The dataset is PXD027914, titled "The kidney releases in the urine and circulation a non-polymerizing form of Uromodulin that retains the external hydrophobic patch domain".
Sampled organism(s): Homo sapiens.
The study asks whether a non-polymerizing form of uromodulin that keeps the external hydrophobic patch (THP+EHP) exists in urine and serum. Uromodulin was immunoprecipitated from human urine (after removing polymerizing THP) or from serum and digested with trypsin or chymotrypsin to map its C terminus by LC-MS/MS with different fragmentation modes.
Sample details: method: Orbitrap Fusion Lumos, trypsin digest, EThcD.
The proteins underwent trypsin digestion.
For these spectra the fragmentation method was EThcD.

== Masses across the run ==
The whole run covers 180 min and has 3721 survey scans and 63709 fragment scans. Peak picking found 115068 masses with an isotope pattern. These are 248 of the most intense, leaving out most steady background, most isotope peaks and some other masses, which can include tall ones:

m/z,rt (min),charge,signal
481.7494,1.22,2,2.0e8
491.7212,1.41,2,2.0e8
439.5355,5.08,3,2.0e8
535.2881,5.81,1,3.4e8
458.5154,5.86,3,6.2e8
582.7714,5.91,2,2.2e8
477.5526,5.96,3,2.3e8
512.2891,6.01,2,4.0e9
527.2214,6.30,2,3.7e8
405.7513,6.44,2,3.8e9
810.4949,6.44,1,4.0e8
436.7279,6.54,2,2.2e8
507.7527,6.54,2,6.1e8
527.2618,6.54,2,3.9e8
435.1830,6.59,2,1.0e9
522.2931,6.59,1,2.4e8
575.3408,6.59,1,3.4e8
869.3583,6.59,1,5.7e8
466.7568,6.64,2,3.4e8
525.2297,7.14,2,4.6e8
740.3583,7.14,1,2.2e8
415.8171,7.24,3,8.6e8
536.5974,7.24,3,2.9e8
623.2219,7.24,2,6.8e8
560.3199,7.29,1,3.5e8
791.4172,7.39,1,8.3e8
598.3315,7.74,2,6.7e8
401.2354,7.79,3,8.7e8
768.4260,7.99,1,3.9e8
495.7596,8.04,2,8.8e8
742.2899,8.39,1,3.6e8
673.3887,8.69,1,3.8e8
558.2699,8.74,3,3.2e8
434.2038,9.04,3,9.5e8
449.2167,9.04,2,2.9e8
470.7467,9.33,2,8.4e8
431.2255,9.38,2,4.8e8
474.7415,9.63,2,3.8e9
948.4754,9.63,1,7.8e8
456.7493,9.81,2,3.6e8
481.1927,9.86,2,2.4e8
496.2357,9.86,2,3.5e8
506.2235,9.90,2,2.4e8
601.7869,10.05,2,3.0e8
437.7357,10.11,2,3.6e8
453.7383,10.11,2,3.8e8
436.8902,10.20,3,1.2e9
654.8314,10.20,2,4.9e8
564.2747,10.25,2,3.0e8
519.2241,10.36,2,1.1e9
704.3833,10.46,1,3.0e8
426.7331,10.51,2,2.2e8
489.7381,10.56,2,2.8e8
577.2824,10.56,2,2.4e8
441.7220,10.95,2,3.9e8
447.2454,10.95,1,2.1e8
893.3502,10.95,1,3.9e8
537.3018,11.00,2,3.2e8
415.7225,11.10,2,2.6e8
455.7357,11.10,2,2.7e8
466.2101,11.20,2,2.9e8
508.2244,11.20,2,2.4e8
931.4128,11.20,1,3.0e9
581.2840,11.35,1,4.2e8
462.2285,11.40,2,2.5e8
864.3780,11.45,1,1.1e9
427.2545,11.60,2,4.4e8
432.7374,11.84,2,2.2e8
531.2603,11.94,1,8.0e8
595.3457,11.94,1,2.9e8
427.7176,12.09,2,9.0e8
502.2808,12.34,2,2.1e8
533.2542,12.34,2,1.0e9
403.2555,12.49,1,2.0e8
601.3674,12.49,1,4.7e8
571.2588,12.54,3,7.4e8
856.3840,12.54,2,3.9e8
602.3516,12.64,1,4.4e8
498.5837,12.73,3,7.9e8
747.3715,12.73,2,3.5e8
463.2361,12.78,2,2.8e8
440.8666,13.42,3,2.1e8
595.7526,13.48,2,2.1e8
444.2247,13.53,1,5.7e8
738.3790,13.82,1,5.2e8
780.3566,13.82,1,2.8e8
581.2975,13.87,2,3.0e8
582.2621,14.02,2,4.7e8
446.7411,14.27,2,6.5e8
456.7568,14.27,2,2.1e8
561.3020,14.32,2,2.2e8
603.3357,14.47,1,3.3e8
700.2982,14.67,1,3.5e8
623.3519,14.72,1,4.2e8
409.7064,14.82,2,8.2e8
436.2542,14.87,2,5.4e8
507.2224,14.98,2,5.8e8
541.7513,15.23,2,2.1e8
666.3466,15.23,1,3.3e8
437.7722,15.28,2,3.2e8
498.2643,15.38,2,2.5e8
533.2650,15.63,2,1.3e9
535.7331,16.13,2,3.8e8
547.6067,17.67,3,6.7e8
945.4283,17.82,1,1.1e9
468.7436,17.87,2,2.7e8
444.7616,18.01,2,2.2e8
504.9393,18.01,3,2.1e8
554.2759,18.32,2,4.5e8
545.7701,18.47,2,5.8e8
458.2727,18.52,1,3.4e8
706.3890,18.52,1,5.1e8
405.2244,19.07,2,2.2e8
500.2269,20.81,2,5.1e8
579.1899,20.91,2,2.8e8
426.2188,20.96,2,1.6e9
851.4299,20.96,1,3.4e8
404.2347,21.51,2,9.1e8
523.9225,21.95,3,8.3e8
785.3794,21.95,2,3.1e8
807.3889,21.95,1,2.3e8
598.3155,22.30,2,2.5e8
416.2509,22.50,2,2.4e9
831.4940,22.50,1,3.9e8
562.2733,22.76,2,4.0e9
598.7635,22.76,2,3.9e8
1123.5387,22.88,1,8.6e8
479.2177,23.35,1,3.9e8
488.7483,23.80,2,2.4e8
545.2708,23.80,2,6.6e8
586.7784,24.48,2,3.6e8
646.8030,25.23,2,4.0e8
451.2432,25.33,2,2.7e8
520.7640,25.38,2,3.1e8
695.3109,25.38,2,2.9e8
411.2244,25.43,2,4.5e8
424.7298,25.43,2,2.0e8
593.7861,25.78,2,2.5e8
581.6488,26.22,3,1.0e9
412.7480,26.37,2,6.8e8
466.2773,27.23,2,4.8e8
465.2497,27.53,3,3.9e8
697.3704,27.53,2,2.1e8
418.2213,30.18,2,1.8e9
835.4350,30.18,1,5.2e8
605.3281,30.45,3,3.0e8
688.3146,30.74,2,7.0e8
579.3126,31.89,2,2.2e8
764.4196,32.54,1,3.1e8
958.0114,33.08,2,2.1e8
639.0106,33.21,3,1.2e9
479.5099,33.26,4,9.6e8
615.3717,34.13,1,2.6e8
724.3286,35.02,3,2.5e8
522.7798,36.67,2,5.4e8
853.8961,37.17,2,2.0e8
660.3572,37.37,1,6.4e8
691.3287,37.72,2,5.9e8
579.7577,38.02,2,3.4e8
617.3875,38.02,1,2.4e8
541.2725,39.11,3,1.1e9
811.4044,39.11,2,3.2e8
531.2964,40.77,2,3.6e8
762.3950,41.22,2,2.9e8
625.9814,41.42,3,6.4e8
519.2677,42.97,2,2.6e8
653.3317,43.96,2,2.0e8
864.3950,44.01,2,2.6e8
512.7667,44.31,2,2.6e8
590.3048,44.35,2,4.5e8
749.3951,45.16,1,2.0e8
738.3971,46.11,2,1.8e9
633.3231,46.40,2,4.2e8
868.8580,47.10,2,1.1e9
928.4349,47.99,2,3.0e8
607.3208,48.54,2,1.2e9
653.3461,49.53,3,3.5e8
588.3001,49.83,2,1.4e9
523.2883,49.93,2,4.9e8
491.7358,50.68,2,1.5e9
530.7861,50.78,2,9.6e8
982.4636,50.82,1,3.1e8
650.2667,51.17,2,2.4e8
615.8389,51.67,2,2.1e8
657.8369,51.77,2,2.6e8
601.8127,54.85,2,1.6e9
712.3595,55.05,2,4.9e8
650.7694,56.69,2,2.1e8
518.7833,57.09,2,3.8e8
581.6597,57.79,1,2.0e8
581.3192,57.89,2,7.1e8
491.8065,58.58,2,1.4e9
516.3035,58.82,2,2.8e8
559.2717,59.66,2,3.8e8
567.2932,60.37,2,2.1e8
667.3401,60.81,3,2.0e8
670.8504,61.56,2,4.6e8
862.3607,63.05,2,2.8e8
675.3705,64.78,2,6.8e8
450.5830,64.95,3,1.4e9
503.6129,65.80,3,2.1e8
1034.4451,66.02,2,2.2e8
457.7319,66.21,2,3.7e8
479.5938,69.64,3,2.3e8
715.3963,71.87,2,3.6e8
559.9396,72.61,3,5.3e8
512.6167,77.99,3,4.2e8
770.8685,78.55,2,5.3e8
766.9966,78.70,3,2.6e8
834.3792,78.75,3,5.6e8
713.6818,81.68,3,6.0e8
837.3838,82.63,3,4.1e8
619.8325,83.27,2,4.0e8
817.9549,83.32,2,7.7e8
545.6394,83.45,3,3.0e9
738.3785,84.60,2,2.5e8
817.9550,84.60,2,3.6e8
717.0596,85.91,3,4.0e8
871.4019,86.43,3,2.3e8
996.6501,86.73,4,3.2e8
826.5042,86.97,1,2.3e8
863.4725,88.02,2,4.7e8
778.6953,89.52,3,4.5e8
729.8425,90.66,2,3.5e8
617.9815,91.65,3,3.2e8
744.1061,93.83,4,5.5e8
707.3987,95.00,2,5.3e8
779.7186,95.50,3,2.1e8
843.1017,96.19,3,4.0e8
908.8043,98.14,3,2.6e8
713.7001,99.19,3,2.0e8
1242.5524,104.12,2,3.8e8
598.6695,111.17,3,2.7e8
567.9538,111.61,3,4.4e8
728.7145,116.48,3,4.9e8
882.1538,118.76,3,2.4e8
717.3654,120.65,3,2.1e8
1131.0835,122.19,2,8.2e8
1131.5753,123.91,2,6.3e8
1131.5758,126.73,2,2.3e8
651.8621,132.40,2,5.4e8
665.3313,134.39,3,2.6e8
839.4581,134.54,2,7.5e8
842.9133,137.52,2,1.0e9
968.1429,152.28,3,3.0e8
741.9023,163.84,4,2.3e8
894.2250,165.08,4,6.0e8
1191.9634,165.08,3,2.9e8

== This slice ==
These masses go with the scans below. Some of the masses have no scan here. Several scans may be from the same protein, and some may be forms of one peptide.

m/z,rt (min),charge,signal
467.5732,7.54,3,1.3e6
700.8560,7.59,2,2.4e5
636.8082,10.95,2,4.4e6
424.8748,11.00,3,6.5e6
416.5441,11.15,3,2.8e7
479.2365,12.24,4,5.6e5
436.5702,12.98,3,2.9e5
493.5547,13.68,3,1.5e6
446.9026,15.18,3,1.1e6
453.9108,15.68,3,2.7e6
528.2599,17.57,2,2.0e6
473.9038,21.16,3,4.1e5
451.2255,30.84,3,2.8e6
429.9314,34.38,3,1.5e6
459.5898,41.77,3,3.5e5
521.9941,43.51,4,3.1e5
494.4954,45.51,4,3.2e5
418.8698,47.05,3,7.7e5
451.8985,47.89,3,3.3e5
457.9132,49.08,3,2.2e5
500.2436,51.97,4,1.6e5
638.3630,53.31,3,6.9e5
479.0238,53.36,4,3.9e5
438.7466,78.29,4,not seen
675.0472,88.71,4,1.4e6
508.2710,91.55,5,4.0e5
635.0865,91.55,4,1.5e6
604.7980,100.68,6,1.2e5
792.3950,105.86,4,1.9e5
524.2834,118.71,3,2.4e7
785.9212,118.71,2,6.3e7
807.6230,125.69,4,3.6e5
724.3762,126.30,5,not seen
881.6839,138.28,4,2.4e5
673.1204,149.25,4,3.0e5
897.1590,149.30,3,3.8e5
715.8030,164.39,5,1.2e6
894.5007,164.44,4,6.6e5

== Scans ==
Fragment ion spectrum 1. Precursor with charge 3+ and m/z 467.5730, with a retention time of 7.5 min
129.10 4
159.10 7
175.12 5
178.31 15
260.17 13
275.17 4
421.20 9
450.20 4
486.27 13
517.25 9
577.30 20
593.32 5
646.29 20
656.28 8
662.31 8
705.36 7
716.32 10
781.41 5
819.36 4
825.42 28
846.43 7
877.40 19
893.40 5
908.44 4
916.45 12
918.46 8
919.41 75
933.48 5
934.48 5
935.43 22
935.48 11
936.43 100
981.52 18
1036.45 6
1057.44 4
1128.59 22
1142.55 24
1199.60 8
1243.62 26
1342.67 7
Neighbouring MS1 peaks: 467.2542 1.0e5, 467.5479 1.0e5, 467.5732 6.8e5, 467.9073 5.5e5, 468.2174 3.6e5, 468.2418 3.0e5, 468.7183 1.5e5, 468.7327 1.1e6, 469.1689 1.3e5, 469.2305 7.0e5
Annotated peaks: 825.42 c7, 1243.62 c10, 1142.55 z9, 1128.59 c9, 577.30 z4, 981.52 c8, 486.27 c4, 260.17 c2, 916.45 z7, 421.20 z3, 159.10 z1, 705.36 z5, 175.12 y1, 593.32 y4
Peptide candidates:
1) KNEPNPQRFDR: 0.99
From: Beta-1,4-galactosyltransferase 1 (B4GALT1, P15291)

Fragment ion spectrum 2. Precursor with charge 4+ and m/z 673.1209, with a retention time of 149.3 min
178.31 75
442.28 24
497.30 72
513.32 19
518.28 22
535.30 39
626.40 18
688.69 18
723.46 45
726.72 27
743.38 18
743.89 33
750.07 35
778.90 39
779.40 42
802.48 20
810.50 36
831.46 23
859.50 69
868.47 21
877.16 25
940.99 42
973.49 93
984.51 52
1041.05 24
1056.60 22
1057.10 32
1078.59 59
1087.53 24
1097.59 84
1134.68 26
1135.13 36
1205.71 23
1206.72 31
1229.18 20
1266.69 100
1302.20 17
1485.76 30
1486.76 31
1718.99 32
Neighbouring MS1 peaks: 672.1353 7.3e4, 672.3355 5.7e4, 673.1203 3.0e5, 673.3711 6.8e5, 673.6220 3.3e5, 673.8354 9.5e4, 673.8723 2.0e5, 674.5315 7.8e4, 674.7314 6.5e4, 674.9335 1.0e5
Annotated peaks: 1266.69 c23++, 973.49 c8, 1097.59 c19++, 497.30 z5, 859.50 z16++, 1078.59 z20++, 984.51 c17++, 723.46 z7, 940.99 c16++, 779.40 c13++ isotope, 778.90 c13++, 535.30 c4, 810.50 z8, 1135.13 z21++, 750.07 b20+++, 1718.99 z16+H, 1206.72 z12+H, 1486.76 c12 isotope, 1485.76 c12, 1134.68 z11, 1041.05 c18++, 1087.53 c9, 442.28 y4, 1205.71 z12, 518.28 b4, 802.48 z15++, 513.32 y5, 688.69 b18+++, 743.38 c12++, 626.40 y6
Peptide candidates:
1) AFWLDVSHNRLEALPNSLLAPLGR: 0.99
From: Insulin-like growth factor-binding protein complex acid labile subunit (IGFALS, P35858)

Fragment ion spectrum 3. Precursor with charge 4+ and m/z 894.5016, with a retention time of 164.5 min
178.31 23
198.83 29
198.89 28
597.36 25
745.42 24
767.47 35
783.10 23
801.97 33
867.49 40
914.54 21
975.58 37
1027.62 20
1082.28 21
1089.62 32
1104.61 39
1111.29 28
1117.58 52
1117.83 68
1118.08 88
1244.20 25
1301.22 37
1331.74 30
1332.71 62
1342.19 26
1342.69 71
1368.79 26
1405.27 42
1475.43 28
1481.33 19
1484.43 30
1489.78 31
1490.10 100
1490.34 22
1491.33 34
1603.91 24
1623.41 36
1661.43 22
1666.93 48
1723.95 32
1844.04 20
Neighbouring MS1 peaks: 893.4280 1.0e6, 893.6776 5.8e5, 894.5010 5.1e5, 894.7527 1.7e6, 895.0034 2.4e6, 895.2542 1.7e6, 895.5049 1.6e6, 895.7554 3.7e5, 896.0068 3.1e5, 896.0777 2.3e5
Annotated peaks: 1405.27 c23++, 867.49 c14++, 1104.61 c18++, 975.58 c8, 1301.22 z22++, 767.47 z7, 801.97 c13++, 1089.62 c9, 1331.74 c22++, 1111.29 z28+++, 1368.79 z12, 1244.20 z21++, 597.36 z5, 1603.91 c27++, 745.42 c12++, 783.10 y20+++, 1490.34 c25++, 914.54 z8, 1082.28 z27+++, 1027.62 z9, 1844.04 z16+H
Peptide candidates:
1) LNSQRLVFNRPFLMFIVDNNILFLGKVNRP: 0.90
From: Plasma serine protease inhibitor (SERPINA5, P05154)

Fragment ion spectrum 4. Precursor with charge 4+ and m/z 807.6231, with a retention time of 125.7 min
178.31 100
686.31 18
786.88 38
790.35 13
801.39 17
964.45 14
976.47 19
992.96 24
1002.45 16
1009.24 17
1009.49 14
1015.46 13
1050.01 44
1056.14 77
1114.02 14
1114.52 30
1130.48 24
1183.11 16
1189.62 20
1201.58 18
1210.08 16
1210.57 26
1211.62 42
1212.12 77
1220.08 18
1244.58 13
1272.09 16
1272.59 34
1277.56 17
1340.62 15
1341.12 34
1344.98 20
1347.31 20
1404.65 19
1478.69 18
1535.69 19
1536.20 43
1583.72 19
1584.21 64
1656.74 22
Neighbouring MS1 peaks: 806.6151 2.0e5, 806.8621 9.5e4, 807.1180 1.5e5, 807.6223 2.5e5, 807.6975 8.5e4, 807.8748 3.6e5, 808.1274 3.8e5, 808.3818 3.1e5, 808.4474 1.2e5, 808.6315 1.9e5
Annotated peaks: 1050.01 z18++, 1536.20 c26++ isotope, 786.88 z14++, 1272.59 c22++ isotope, 1341.12 c23++ isotope, 1114.52 y9-NH3, 992.96 c17++, 1130.48 c9, 1656.74 c13, 1535.69 c26++, 976.47 z17++, 1404.65 y12, 1220.08 z21++, 686.31 z5, 1277.56 c10, 1002.45 z8, 1272.09 c22++, 1340.62 c23++, 1114.02 c19++, 964.45 c16++, 1015.46 c8, 790.35 c6, 1244.58 z10
Peptide candidates:
1) YSFEM[Oxidation]VQPDFELHAISGEITNTHQFDR: 0.90
From: Protocadherin Fat 4 (FAT4, Q6V0I7)

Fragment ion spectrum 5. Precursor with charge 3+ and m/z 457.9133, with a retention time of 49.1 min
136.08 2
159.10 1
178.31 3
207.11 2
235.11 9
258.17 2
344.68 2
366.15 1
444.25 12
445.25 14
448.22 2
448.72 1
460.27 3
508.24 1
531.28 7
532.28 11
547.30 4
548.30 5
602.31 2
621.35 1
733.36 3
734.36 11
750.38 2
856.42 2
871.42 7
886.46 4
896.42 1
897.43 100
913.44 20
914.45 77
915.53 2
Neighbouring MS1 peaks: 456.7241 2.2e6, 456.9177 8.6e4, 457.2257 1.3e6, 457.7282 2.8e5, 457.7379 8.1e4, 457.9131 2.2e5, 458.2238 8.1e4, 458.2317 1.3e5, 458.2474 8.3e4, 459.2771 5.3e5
Annotated peaks: 621.35 c11++
Peptide candidates:
1) ELAADVLRAERE: 0.60
2) none of these: 0.40
From: Aromatic-L-amino-acid decarboxylase (DDC, P20711), if the peptide is right

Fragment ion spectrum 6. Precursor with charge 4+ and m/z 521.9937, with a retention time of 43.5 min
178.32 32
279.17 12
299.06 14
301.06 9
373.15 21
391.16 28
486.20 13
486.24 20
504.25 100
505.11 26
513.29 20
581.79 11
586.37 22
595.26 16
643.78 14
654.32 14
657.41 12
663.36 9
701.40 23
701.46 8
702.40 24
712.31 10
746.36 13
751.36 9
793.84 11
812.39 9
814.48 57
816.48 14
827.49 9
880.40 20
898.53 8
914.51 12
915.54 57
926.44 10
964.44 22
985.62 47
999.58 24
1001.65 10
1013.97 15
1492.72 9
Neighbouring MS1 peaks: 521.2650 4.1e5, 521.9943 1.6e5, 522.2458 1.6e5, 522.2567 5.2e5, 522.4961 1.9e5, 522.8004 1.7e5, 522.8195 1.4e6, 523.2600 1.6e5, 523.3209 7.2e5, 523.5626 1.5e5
Annotated peaks: 964.44 c15++, 880.40 c7, 595.26 c5, 643.78 c10++, 746.36 z11++, 793.84 c12++, 712.31 c11++, 1492.72 z11+H, 663.36 z5, 751.36 c6
Peptide candidates:
1) VPM[Oxidation]M[Oxidation]SREDQYHYLLDR: 0.90
From: Plasma serine protease inhibitor (SERPINA5, P05154)

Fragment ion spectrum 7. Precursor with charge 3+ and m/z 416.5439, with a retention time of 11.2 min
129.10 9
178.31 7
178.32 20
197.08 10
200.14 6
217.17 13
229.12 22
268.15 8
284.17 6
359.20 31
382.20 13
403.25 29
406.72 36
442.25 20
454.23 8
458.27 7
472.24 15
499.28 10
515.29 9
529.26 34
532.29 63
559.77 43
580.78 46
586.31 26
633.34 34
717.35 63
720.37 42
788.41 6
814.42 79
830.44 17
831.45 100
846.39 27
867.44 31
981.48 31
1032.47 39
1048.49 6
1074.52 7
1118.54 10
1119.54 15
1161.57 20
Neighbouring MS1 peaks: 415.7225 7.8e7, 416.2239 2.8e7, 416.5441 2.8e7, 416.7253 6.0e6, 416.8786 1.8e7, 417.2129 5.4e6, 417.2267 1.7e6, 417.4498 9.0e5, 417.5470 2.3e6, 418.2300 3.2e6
Annotated peaks: 532.29 c4, 717.35 z6, 580.78 z9++, 559.77 c9++, 720.37 c6, 1032.47 z8, 633.34 c5, 529.26 z4, 867.44 c7, 981.48 c8, 403.25 c3, 846.39 z7, 1161.57 z9+H, 217.17 c2, 382.20 z3, 1118.54 c9, 129.10 y1-H2O, 268.15 z2, 1048.49 y8, 200.14 b2, 284.17 y2
Peptide candidates:
1) AKWETSFNHK: 0.99
From: Plasma serine protease inhibitor (SERPINA5, P05154)

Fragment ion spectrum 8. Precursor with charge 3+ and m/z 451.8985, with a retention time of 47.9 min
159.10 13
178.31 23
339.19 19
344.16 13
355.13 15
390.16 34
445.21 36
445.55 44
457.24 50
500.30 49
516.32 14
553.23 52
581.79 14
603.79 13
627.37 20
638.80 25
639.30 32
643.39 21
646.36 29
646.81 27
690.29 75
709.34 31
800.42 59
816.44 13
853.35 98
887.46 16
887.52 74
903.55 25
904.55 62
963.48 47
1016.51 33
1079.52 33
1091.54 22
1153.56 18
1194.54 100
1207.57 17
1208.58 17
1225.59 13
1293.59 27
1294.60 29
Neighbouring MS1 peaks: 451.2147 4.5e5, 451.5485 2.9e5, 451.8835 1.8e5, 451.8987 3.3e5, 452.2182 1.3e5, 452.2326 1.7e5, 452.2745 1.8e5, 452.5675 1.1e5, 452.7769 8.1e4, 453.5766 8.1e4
Annotated peaks: 1016.51 c9, 709.34 z7, 646.36 c5, 339.19 z3, 1153.56 c10, 1208.58 b11 isotope, 1207.57 b11, 887.46 c8, 1225.59 z11+H
Peptide candidates:
1) IDWTLSPGEHAK: 0.90
From: Junctional adhesion molecule-like (JAML, Q86YT9)

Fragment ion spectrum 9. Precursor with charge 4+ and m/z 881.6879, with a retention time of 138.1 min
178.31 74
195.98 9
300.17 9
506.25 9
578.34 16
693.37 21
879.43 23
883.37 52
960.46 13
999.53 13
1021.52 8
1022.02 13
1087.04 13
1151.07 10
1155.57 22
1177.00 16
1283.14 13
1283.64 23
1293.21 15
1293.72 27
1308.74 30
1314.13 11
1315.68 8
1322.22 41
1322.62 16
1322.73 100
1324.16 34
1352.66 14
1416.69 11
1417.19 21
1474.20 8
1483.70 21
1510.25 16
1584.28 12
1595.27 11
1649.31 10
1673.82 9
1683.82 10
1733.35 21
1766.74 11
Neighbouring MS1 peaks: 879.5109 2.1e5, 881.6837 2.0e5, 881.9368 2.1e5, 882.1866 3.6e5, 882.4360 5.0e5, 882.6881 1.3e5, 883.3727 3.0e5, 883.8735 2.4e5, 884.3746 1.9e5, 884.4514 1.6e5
Annotated peaks: 1283.64 c22++ isotope, 879.43 c7, 693.37 c5, 1417.19 z25++ isotope, 1483.70 c12, 1510.25 c26++, 578.34 c4, 1352.66 c11, 1283.14 c22++, 960.46 z8, 1022.02 z18++ isotope, 1087.04 z19++, 1416.69 z25++, 1683.82 c29++, 1151.07 z20++, 506.25 z4, 1474.20 z26++, 1021.52 z18++, 1315.68 y11-NH3
Peptide candidates:
1) YRLQDEGTPFQMDPETGLITVREPLDFEAR: 0.90
From: Protocadherin Fat 4 (FAT4, Q6V0I7)

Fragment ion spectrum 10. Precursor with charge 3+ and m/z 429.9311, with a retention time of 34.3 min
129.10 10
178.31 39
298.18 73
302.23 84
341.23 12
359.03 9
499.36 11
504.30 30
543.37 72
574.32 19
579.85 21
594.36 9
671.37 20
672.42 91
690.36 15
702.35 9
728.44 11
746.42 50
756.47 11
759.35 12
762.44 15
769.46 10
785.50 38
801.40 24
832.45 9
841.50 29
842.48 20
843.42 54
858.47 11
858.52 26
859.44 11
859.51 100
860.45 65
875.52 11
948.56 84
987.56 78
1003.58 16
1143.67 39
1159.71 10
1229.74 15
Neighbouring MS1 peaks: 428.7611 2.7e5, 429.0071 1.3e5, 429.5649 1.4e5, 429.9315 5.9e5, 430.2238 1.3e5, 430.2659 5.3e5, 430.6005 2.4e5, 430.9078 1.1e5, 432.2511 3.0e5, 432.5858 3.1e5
Annotated peaks: 859.51 z7, 672.42 c5, 302.23 c2, 948.56 c7, 987.56 z8, 543.37 c4, 746.42 z6, 1143.67 z9, 785.50 c6, 504.30 z4, 579.85 c9++, 1003.58 y8, 762.44 y6, 341.23 z3, 875.52 y7, 129.10 y1-H2O
Peptide candidates:
1) KRQLELYLPK: 0.99
From: Plasma serine protease inhibitor (SERPINA5, P05154)

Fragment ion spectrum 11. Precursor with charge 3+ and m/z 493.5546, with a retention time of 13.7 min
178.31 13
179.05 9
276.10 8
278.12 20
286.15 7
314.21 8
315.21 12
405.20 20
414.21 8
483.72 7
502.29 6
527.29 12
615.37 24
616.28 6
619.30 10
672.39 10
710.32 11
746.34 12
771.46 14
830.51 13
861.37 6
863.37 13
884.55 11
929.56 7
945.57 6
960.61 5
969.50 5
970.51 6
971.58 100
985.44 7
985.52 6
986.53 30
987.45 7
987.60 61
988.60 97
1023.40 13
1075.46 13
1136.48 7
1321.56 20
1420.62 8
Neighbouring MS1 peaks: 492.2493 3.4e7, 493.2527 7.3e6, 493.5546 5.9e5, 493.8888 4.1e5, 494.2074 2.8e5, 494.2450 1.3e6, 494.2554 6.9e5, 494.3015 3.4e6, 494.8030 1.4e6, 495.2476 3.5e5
Annotated peaks: 1321.56 c11, 405.20 c3, 863.37 c7, 1023.40 c8, 1075.46 z9, 746.34 z6, 619.30 c5, 1136.48 c9, 616.28 z10++, 861.37 z7
Peptide candidates:
1) AC[Carbamidomethyl]RDVDEC[Carbamidomethyl]LQGR: 0.99
From: Growth arrest-specific protein 6 (GAS6, Q14393)

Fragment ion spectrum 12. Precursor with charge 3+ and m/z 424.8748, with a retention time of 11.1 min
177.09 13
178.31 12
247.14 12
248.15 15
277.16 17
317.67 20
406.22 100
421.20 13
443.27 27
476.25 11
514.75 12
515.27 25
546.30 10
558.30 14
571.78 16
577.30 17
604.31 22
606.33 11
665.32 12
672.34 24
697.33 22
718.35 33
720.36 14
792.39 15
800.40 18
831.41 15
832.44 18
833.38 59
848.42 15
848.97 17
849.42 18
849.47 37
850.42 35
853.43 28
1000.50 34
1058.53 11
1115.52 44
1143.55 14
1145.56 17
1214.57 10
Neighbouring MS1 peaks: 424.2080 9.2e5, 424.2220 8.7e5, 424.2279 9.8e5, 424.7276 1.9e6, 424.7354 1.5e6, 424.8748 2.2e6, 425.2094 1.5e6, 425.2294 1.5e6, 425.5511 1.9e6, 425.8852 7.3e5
Compared with scan 1, the neutral mass is about 128.09 Da lighter. Shared peaks include that scan's z3 and z4. Shifted by that mass: scan 1's c7 to 697.33 (c6 here), c8 to 853.43 (c7 here), c9 to 1000.50 (c8 here), c10 to 1115.52 (c9 here).
Annotated peaks: 1115.52 c9, 1000.50 c8, 853.43 c7, 515.27 y8++, 697.33 c6, 577.30 z4, 571.78 z9++, 1143.55 z9+H, 421.20 z3
Peptide candidates:
1) NEPNPQRFDR: 0.99
From: Beta-1,4-galactosyltransferase 1 (B4GALT1, P15291)

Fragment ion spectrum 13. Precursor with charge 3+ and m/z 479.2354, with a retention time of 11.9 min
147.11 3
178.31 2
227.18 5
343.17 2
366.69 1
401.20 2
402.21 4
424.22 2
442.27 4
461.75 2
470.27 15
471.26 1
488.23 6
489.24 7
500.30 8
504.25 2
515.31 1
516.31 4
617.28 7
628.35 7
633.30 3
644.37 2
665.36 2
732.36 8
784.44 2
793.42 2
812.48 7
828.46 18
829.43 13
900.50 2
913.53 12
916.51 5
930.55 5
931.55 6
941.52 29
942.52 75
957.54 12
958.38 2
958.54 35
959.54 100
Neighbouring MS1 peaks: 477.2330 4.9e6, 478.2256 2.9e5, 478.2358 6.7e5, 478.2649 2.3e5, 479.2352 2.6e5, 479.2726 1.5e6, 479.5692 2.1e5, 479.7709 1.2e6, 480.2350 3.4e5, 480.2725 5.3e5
Annotated peaks: 147.11 y1
Peptide candidates:
1) FM[Oxidation]EDTAAEKLHK: 0.60
2) none of these: 0.40
From: Aminoacylase-1 (ACY1, Q03154), if the peptide is right

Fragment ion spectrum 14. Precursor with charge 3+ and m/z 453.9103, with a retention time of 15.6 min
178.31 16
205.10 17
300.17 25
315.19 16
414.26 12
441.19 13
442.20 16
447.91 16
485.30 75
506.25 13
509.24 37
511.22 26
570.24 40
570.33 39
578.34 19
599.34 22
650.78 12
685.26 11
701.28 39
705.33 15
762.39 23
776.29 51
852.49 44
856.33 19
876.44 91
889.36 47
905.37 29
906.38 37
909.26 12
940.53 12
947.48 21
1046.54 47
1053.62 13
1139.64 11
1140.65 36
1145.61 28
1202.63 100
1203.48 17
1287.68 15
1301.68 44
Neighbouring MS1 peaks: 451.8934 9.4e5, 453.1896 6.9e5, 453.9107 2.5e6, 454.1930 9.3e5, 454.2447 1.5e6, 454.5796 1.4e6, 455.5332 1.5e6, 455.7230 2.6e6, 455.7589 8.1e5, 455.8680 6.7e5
Annotated peaks: 1202.63 c12, 876.44 c8, 485.30 z5, 1046.54 c10, 852.49 z8, 570.33 z11++, 509.24 c5, 1140.65 z11+H, 1145.61 c11, 762.39 c7, 599.34 z6, 947.48 c9, 578.34 y11++, 315.19 z3, 447.91 precursor-H2O+++, 1287.68 z12+H, 1053.62 z10+H, 506.25 b10-H2O++, 940.53 z9+H, 414.26 z4, 1139.64 z11
Peptide candidates:
1) GM[Oxidation]SISRPNAVVGR: 0.99
From: Beta-1,4-galactosyltransferase 1 (B4GALT1, P15291)

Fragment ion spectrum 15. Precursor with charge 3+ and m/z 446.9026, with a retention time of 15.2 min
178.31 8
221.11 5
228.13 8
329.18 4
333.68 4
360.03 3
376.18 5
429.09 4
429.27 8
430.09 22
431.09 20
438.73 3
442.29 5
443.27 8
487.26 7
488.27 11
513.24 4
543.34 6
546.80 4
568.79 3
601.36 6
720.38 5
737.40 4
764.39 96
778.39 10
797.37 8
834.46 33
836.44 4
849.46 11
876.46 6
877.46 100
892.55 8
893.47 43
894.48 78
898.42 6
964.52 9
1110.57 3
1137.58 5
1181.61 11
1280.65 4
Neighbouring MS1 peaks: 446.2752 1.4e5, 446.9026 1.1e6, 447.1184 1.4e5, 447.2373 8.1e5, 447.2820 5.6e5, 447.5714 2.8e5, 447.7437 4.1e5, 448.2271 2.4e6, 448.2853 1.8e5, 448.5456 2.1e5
Annotated peaks: 1181.61 c11, 964.52 z8, 797.37 c7, 898.42 c8, 543.34 z5, 442.29 z4, 1137.58 z10+H, 376.18 c4, 513.24 c5, 568.79 z10++, 1110.57 c10
Peptide candidates:
1) VSDGHFHTVIAR: 0.90
From: Protocadherin Fat 4 (FAT4, Q6V0I7)

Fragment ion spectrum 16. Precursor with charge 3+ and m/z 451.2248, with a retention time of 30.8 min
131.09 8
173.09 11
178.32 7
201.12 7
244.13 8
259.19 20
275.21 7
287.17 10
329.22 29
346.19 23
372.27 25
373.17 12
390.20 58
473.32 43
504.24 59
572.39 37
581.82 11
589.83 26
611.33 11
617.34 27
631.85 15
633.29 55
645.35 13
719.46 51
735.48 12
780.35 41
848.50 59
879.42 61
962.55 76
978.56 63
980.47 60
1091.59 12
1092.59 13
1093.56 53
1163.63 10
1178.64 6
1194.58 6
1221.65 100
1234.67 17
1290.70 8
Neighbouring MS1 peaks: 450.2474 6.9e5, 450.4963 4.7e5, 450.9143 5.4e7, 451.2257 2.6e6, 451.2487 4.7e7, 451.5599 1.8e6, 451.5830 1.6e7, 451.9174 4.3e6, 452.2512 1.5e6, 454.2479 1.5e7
Annotated peaks: 1194.58 c10
Peptide candidates:
1) FSLQEAETDRR: 0.60
2) none of these: 0.40
From: Protocadherin Fat 4 (FAT4, Q6V0I7), if the peptide is right
Likely interfering peptide: TAAENEFVTLKK, 3+, precursor 450.91. Ions: 173.09 b2, 244.13 b3, 275.21 y2, 373.17 b4, 735.48 y6, 978.56 y8, 1178.64 y10

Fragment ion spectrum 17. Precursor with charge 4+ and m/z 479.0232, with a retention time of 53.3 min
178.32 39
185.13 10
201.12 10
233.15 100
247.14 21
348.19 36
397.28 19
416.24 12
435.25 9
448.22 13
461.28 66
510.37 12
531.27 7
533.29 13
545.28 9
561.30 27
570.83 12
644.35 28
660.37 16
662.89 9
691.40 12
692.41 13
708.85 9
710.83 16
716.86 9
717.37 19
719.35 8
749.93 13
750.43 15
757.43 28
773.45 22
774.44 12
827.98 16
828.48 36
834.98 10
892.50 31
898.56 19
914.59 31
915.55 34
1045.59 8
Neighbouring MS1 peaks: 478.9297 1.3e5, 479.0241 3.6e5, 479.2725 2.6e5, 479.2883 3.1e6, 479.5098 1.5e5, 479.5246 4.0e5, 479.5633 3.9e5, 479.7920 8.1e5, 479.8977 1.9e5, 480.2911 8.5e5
Annotated peaks: 892.50 c17++, 644.35 z5, 660.37 y5, 827.98 c16++, 750.43 y14++ isotope, 533.29 c5, 692.41 c14++, 749.93 y14++, 570.83 z10++, 691.40 z13++, 774.44 c8, 416.24 z3, 834.98 z16++, 201.12 a2, 662.89 z12++, 435.25 z7++, 1045.59 c11, 531.27 z4
Peptide candidates:
1) IDSVTGAITVAKPLDREK: 0.99
From: Protocadherin Fat 4 (FAT4, Q6V0I7)
Likely interfering peptide: IALVITDGR, 2+, precursor 479.29. Ions: 185.13 b2, 397.28 b4, 448.22 y4, 510.37 b5, 561.30 y5, 773.45 y7

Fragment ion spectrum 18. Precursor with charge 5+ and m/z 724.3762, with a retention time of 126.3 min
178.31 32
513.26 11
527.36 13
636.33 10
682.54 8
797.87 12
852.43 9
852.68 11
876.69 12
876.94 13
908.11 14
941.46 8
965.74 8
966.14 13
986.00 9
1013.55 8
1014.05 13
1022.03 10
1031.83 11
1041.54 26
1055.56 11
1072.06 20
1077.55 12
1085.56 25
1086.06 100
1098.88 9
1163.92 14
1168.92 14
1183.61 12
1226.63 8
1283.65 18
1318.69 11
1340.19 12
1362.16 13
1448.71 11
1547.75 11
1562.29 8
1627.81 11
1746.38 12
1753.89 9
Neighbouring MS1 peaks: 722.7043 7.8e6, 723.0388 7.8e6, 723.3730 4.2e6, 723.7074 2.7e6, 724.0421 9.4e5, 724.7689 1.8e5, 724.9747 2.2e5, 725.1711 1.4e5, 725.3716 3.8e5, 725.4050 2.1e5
Annotated peaks: 527.36 c5, 1014.05 c20++ isotope, 1055.56 z9+H, 636.33 y11++, 1013.55 c20++, 941.46 z8
Peptide candidates:
1) VLPSLGISNVFTSHADLSGISNHSNIQVSEMVHK: 0.60
2) none of these: 0.40
From: Plasma serine protease inhibitor (SERPINA5, P05154), if the peptide is right

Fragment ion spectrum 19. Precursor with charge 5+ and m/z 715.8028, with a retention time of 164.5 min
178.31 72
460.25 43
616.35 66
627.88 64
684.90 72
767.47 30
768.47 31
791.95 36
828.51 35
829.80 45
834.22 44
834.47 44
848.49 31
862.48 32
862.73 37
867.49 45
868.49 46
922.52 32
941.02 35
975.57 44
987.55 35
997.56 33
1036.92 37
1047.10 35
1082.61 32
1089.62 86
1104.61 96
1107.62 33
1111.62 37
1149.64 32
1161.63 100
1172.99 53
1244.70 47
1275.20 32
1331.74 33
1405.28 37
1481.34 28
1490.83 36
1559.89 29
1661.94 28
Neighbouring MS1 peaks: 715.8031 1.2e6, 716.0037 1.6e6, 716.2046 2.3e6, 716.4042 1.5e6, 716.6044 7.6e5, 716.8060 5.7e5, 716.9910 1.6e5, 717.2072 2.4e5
The same neutral mass as scan 3, in a different charge state and at about the same time. Shared peaks include scan 3's c8, c9, c14++, c18++, c22++, c23++ and z7.
Annotated peaks: 1161.63 c19++, 1104.61 c18++, 1089.62 c9, 684.90 z12++, 616.35 c5, 627.88 z11++, 867.49 c14++, 829.80 z21+++, 975.57 c8, 460.25 c4, 1405.28 c23++, 791.95 z14++, 828.51 c7, 1047.10 c17++, 987.55 z17++, 941.02 c15++, 997.56 c16++, 1107.62 c28+++, 1331.74 c22++, 1275.20 c21++, 768.47 z7+H, 848.49 z15++, 767.47 z7
Peptide candidates:
1) LNSQRLVFNRPFLMFIVDNNILFLGKVNRP: 0.99
From: Plasma serine protease inhibitor (SERPINA5, P05154)

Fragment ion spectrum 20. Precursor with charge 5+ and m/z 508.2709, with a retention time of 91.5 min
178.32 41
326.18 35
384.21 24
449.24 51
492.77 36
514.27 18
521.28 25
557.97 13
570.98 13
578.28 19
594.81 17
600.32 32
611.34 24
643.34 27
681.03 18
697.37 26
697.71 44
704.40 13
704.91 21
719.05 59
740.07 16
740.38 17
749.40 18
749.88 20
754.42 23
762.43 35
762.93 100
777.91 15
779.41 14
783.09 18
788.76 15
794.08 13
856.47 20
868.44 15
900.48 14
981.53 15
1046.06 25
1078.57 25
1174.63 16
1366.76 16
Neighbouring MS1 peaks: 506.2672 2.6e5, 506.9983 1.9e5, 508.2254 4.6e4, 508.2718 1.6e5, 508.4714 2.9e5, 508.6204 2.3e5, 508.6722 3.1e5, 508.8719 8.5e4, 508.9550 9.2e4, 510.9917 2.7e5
Annotated peaks: 719.05 c18+++, 449.24 c4, 697.71 z17+++ isotope, 492.77 c8++, 600.32 c15+++, 643.34 c16+++, 697.37 z17+++, 521.28 c9++, 384.21 z3, 611.34 z5, 578.28 c5, 783.09 z19+++, 514.27 y4, 749.40 z12++, 681.03 c17+++, 594.81 c10++, 740.38 z6, 740.07 z18+++, 777.91 z13++, 868.44 z7, 981.53 z8, 779.41 c13++, 794.08 c20+++, 570.98 z14+++
Peptide candidates:
1) SSEKELHRGFQQLLQELNQPR: 0.99
From: Plasma serine protease inhibitor (SERPINA5, P05154)

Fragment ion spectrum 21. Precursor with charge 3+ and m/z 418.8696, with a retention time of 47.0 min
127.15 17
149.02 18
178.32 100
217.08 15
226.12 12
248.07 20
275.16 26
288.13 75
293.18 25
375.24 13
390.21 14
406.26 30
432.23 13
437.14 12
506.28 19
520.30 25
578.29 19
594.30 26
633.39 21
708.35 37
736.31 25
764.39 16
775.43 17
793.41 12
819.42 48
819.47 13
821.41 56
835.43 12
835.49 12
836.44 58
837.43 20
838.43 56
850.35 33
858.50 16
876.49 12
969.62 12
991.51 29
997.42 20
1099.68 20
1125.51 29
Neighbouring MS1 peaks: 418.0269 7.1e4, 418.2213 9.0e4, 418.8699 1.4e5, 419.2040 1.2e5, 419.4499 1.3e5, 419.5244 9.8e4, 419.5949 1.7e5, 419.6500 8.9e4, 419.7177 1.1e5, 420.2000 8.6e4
Annotated peaks: 850.35 c7, 406.26 z3, 991.51 z8, 1125.51 c9, 520.30 z4, 736.31 c6, 633.39 z5, 248.07 b2, 997.42 c8, 390.21 int NFK, 819.47 z6, 835.49 y6, 437.14 c4, 876.49 z7
Peptide candidates:
1) SC[Carbamidomethyl]DGWLNFKK: 0.99
From: Acyl-coenzyme A synthetase ACSM2A, mitochondrial (ACSM2A, Q08AH3) (or a close relative)

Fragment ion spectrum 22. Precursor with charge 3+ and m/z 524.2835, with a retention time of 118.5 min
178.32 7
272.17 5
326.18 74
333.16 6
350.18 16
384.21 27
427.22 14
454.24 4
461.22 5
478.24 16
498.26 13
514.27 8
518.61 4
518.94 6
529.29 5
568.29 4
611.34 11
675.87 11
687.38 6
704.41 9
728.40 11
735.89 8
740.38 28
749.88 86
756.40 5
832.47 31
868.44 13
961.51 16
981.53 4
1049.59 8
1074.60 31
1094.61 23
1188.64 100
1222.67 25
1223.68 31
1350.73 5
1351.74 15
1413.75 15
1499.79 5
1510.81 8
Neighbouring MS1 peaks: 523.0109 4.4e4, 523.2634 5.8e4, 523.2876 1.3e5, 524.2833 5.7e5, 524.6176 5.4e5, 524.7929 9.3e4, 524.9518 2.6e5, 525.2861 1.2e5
Relative to scan 20, the neutral mass is about 966.49 Da lighter. The peaks in common include scan 20's y4, z3, z5, z6, z7 and z8.
Annotated peaks: 1188.64 c10, 1074.60 c9, 832.47 c7, 1223.68 z10+H, 740.38 z6, 384.21 z3, 1222.67 z10, 1094.61 z9, 350.18 c3, 961.51 c8, 478.24 c4, 1351.74 z11+H, 1413.75 c12, 868.44 z7, 498.26 z4, 611.34 z5, 675.87 z11++, 704.41 c6, 514.27 y4, 518.94 precursor-NH3+++ isotope, 687.38 b6, 333.16 b3, 756.40 y6, 272.17 y2, 1350.73 z11, 461.22 b4, 981.53 z8, 518.61 precursor-NH3+++
Peptide candidates:
1) GFQQLLQELNQPR: 0.99
From: Plasma serine protease inhibitor (SERPINA5, P05154)

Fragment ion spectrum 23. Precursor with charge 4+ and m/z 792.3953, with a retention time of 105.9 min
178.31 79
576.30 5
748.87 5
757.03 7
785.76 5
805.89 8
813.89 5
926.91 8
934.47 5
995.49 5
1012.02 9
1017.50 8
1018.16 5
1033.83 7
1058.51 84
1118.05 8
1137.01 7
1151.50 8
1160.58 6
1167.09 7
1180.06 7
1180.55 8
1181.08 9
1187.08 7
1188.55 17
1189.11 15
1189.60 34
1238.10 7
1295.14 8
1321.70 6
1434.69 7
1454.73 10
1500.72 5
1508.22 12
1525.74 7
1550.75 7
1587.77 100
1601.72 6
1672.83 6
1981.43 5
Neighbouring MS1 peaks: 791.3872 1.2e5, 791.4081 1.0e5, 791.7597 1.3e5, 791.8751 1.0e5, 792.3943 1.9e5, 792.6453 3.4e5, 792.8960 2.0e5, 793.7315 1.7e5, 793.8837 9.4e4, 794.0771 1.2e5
Annotated peaks: 1295.14 c23++, 805.89 z15++, 1187.08 z21++, 1672.83 c14, 934.47 z8, 813.89 y15++
Peptide candidates:
1) TLYLADTFPTNFRDSAGAM[Oxidation]KQINDYVAK: 0.60
2) none of these: 0.40
From: Plasma serine protease inhibitor (SERPINA5, P05154), if the peptide is right

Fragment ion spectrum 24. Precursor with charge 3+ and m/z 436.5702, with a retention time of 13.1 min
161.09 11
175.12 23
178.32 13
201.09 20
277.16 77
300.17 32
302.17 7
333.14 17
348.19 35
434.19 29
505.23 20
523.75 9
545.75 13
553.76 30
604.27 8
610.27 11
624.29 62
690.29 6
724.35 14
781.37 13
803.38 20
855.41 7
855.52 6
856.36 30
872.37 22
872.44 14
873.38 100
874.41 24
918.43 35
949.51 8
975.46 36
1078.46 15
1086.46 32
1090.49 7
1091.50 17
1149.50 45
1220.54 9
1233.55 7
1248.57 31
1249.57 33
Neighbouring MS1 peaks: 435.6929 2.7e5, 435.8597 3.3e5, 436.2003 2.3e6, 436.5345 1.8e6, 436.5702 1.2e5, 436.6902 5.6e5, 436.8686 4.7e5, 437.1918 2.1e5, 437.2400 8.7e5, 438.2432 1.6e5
Annotated peaks: 949.51 c8
Peptide candidates:
1) QINDYVAKQTK: 0.60
2) none of these: 0.40
From: Plasma serine protease inhibitor (SERPINA5, P05154), if the peptide is right

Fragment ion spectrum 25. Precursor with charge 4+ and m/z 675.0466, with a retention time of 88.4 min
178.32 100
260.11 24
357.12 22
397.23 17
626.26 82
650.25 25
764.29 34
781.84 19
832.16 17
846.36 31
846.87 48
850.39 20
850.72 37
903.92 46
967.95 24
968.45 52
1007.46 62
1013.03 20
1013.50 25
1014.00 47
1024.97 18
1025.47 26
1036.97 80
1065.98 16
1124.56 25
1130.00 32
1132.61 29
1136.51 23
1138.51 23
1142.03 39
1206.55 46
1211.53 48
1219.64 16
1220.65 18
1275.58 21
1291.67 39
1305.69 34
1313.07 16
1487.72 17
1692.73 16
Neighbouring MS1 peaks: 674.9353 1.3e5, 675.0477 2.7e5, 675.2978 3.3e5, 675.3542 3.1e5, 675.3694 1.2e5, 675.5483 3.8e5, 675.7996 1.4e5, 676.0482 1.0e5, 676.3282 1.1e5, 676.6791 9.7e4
Annotated peaks: 626.26 c5, 1036.97 z17++, 1007.46 c9, 968.45 c16++ isotope, 846.87 z13++ isotope, 1211.53 z20++, 1206.55 c20++, 903.92 c15++, 1142.03 c19++, 850.72 c21+++ isotope, 764.29 z6, 1130.00 z19++, 846.36 z13++, 1025.47 c17++ isotope, 650.25 z5, 967.95 c16++, 260.11 b2, 1136.51 c10, 850.39 c21+++, 781.84 z12++, 1024.97 c17++, 1692.73 z13+H
Peptide candidates:
1) VC[Carbamidomethyl]YEGQPVGEFIHC[Carbamidomethyl]LQNHPEHM[Oxidation]: 0.99
From: Glycerol-3-phosphate dehydrogenase [NAD(+)], cytoplasmic (GPD1, P21695)

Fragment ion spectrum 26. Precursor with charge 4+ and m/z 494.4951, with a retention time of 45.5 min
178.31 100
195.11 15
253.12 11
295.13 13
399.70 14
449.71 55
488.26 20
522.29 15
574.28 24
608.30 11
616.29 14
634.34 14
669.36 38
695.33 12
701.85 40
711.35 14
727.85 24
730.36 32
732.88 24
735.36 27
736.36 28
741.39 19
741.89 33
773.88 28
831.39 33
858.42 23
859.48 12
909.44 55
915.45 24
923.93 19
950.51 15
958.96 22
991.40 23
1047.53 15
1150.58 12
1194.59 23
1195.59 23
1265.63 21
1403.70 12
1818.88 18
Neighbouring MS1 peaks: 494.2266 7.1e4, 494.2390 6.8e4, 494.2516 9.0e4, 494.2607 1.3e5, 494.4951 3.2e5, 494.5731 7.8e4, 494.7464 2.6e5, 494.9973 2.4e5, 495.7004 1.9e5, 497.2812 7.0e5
Annotated peaks: 909.44 c16++, 701.85 c12++, 669.36 c5, 831.39 c15++, 730.36 c13++, 773.88 c14++, 574.28 z5, 727.85 z13++, 1195.59 c10 isotope, 1194.59 c10, 1265.63 c11, 522.29 c4, 1047.53 c9, 711.35 z6, 399.70 y7++
Peptide candidates:
1) LEVYFSPGHFAHGSDRR: 0.99
From: Lysophospholipase D GDPD3 (GDPD3, Q7L5L3)

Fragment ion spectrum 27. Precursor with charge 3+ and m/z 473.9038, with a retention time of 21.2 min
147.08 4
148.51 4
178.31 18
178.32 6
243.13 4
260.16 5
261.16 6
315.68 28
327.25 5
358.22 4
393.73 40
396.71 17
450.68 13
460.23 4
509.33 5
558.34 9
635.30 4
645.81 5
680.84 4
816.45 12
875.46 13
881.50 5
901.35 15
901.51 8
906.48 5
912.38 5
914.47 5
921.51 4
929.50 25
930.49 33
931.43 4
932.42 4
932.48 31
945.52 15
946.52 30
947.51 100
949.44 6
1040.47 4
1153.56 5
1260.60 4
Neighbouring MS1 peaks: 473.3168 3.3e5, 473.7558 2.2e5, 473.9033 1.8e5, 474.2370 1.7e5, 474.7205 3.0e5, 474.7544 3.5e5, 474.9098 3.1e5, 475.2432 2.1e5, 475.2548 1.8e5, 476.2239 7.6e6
Annotated peaks: 509.33 z4, 1153.56 c10, 912.38 c8, 881.50 z8, 645.81 c11++, 1040.47 c9
Peptide candidates:
1) FMEDTAAEKLHK: 0.90
From: Aminoacylase-1 (ACY1, Q03154)

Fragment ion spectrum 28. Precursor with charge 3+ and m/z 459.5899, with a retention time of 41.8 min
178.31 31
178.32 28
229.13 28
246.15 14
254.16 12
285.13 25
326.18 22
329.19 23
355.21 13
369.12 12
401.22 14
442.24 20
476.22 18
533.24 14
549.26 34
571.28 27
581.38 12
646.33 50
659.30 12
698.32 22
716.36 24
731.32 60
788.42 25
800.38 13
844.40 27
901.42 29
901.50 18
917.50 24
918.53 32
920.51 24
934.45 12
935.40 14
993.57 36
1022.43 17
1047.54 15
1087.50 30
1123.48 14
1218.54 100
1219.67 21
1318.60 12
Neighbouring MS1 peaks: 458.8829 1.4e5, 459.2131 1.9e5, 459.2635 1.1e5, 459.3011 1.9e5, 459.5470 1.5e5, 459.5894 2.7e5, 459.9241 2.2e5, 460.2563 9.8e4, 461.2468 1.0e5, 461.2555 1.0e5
Annotated peaks: 993.57 c9, 698.32 z6, 1219.67 c11, 1047.54 z9, 401.22 y3, 934.45 z8, 581.38 c5, 254.16 y2-H2O
Peptide candidates:
1) TIVLHVSPEEPR: 0.90
From: Junctional adhesion molecule-like (JAML, Q86YT9)

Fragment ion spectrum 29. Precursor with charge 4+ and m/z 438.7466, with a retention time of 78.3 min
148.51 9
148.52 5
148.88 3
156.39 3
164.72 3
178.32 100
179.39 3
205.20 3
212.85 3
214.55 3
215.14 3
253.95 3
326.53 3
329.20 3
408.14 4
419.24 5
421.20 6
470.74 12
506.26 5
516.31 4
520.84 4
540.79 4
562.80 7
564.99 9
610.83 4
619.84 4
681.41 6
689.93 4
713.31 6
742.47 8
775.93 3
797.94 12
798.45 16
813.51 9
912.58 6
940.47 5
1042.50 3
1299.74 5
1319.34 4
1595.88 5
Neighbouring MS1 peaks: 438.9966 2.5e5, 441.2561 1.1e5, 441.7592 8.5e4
Annotated peaks: 798.45 c14++ isotope, 797.94 c14++, 470.74 c8++, 813.51 z7, 742.47 z6, 562.80 c10++, 681.41 z12++, 713.31 c6, 421.20 c7++, 912.58 z8, 419.24 y3, 506.26 c9++, 940.47 c8, 610.83 b11++, 516.31 z4, 520.84 z9++
Peptide candidates:
1) DC[Carbamidomethyl]VSPHKVAIIIPFR: 0.99
From: Beta-1,4-galactosyltransferase 1 (B4GALT1, P15291)

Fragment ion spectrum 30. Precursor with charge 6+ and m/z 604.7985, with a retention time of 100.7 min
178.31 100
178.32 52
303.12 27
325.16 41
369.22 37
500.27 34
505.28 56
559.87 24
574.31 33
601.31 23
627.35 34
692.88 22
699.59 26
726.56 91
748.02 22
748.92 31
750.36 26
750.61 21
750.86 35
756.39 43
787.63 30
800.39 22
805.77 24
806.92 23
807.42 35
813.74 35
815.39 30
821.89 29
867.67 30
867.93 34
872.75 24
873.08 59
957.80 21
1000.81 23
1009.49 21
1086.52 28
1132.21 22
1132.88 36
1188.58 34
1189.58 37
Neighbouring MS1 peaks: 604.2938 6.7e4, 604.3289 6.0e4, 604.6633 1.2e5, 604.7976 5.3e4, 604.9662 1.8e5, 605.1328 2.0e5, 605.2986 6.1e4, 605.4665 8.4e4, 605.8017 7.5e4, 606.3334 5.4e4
Annotated peaks: 873.08 c23+++ isotope, 505.28 z8++, 756.39 z6, 369.22 c3, 1189.58 c10 isotope, 627.35 z5, 500.27 c4, 1188.58 c10, 748.92 z12++, 872.75 c23+++, 601.31 c5, 748.02 c20+++
Peptide candidates:
1) TIHMTFVPDEEVGGHQGM[Oxidation]ELFVQRPEFHALR: 0.90
From: Aminoacylase-1 (ACY1, Q03154)

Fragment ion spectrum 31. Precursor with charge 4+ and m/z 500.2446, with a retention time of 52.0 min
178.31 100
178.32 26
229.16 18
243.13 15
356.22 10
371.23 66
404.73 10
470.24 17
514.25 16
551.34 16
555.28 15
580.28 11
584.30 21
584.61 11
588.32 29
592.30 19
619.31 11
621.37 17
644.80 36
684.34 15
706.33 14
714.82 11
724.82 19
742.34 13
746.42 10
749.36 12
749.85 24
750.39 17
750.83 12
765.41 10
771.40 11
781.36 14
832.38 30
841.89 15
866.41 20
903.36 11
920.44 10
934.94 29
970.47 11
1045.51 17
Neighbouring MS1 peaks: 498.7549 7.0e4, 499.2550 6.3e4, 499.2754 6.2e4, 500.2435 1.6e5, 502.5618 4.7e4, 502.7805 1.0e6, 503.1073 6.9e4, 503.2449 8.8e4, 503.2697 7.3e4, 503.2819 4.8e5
Annotated peaks: 644.80 c11++, 832.38 c7, 588.32 c5, 934.94 c16++, 749.85 z13++, 584.30 z10++, 866.41 c15++, 592.30 y10++, 724.82 c12++, 1045.51 c9, 514.25 y9++, 551.34 z5, 841.89 z15++, 243.13 y6+++, 781.36 c13++, 706.33 z12++, 580.28 c10++
Peptide candidates:
1) LWSPSDERGNEC[Carbamidomethyl]LLGHK: 0.99
From: Sortilin-related receptor (SORL1, Q92673)

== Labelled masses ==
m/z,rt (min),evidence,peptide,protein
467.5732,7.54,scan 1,KNEPNPQRFDR,B4GALT1
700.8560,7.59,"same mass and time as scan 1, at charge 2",KNEPNPQRFDR,B4GALT1
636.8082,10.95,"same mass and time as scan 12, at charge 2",NEPNPQRFDR,B4GALT1
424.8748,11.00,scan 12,NEPNPQRFDR,B4GALT1
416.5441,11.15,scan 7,AKWETSFNHK,SERPINA5
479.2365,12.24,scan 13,FM[Oxidation]EDTAAEKLHK (uncertain),"ACY1, if the peptide is right"
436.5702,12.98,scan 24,QINDYVAKQTK (uncertain),"SERPINA5, if the peptide is right"
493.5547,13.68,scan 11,AC[Carbamidomethyl]RDVDEC[Carbamidomethyl]LQGR,GAS6
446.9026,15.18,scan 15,VSDGHFHTVIAR,FAT4
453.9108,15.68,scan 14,GM[Oxidation]SISRPNAVVGR,B4GALT1
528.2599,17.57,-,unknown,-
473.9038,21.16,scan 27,FMEDTAAEKLHK,ACY1
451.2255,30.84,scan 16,FSLQEAETDRR (uncertain),"FAT4, if the peptide is right"
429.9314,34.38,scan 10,KRQLELYLPK,SERPINA5
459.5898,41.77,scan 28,TIVLHVSPEEPR,JAML
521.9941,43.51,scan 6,VPM[Oxidation]M[Oxidation]SREDQYHYLLDR,SERPINA5
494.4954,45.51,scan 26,LEVYFSPGHFAHGSDRR,GDPD3
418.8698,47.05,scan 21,SC[Carbamidomethyl]DGWLNFKK,ACSM2A (or a close relative)
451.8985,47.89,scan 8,IDWTLSPGEHAK,JAML
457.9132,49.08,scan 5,ELAADVLRAERE (uncertain),"DDC, if the peptide is right"
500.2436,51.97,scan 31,LWSPSDERGNEC[Carbamidomethyl]LLGHK,SORL1
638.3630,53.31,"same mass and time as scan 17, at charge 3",IDSVTGAITVAKPLDREK,FAT4
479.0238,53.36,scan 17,IDSVTGAITVAKPLDREK,FAT4
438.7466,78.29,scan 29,DC[Carbamidomethyl]VSPHKVAIIIPFR,B4GALT1
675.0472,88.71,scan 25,VC[Carbamidomethyl]YEGQPVGEFIHC[Carbamidomethyl]LQNHPEHM[Oxidation],GPD1
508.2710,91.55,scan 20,SSEKELHRGFQQLLQELNQPR,SERPINA5
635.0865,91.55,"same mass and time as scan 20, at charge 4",SSEKELHRGFQQLLQELNQPR,SERPINA5
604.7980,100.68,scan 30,TIHMTFVPDEEVGGHQGM[Oxidation]ELFVQRPEFHALR,ACY1
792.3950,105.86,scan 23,TLYLADTFPTNFRDSAGAM[Oxidation]KQINDYVAK (uncertain),"SERPINA5, if the peptide is right"
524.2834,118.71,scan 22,GFQQLLQELNQPR,SERPINA5
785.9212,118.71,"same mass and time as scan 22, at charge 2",GFQQLLQELNQPR,SERPINA5
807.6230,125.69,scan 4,YSFEM[Oxidation]VQPDFELHAISGEITNTHQFDR,FAT4
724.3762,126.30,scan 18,VLPSLGISNVFTSHADLSGISNHSNIQVSEMVHK (uncertain),"SERPINA5, if the peptide is right"
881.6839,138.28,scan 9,YRLQDEGTPFQMDPETGLITVREPLDFEAR,FAT4
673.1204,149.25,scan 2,AFWLDVSHNRLEALPNSLLAPLGR,IGFALS
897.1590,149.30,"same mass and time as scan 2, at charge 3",AFWLDVSHNRLEALPNSLLAPLGR,IGFALS
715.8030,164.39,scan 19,LNSQRLVFNRPFLMFIVDNNILFLGKVNRP,SERPINA5
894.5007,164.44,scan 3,LNSQRLVFNRPFLMFIVDNNILFLGKVNRP,SERPINA5

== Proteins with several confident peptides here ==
- Scans 1, 12, 14 and 29: 4 peptides of Beta-1,4-galactosyltransferase 1 (B4GALT1, P15291). These scans cover residues 171-185, 325-337 and 348-358 of its 398 residues.
- Scans 3, 6, 7, 10, 19, 20 and 22: 6 peptides of Plasma serine protease inhibitor (SERPINA5, P05154). These scans cover residues 102-122, 207-216, 233-248, 296-305 and 377-406 of its 406 residues. Scans 18, 23 and 24 may belong here too.
- Scans 4, 9, 15 and 17: 4 peptides of Protocadherin Fat 4 (FAT4, Q6V0I7). These scans cover residues 287-316, 1137-1163, 2204-2221 and 4054-4065 of its 4981 residues. Scan 16 may belong here too.
- Scans 8 and 28: 2 peptides of Junctional adhesion molecule-like (JAML, Q86YT9). These scans cover residues 55-66 and 246-257 of its 394 residues.
- Scans 27 and 30: 2 peptides of Aminoacylase-1 (ACY1, Q03154). These scans cover residues 138-168 and 210-221 of its 408 residues. Scan 13 may belong here too.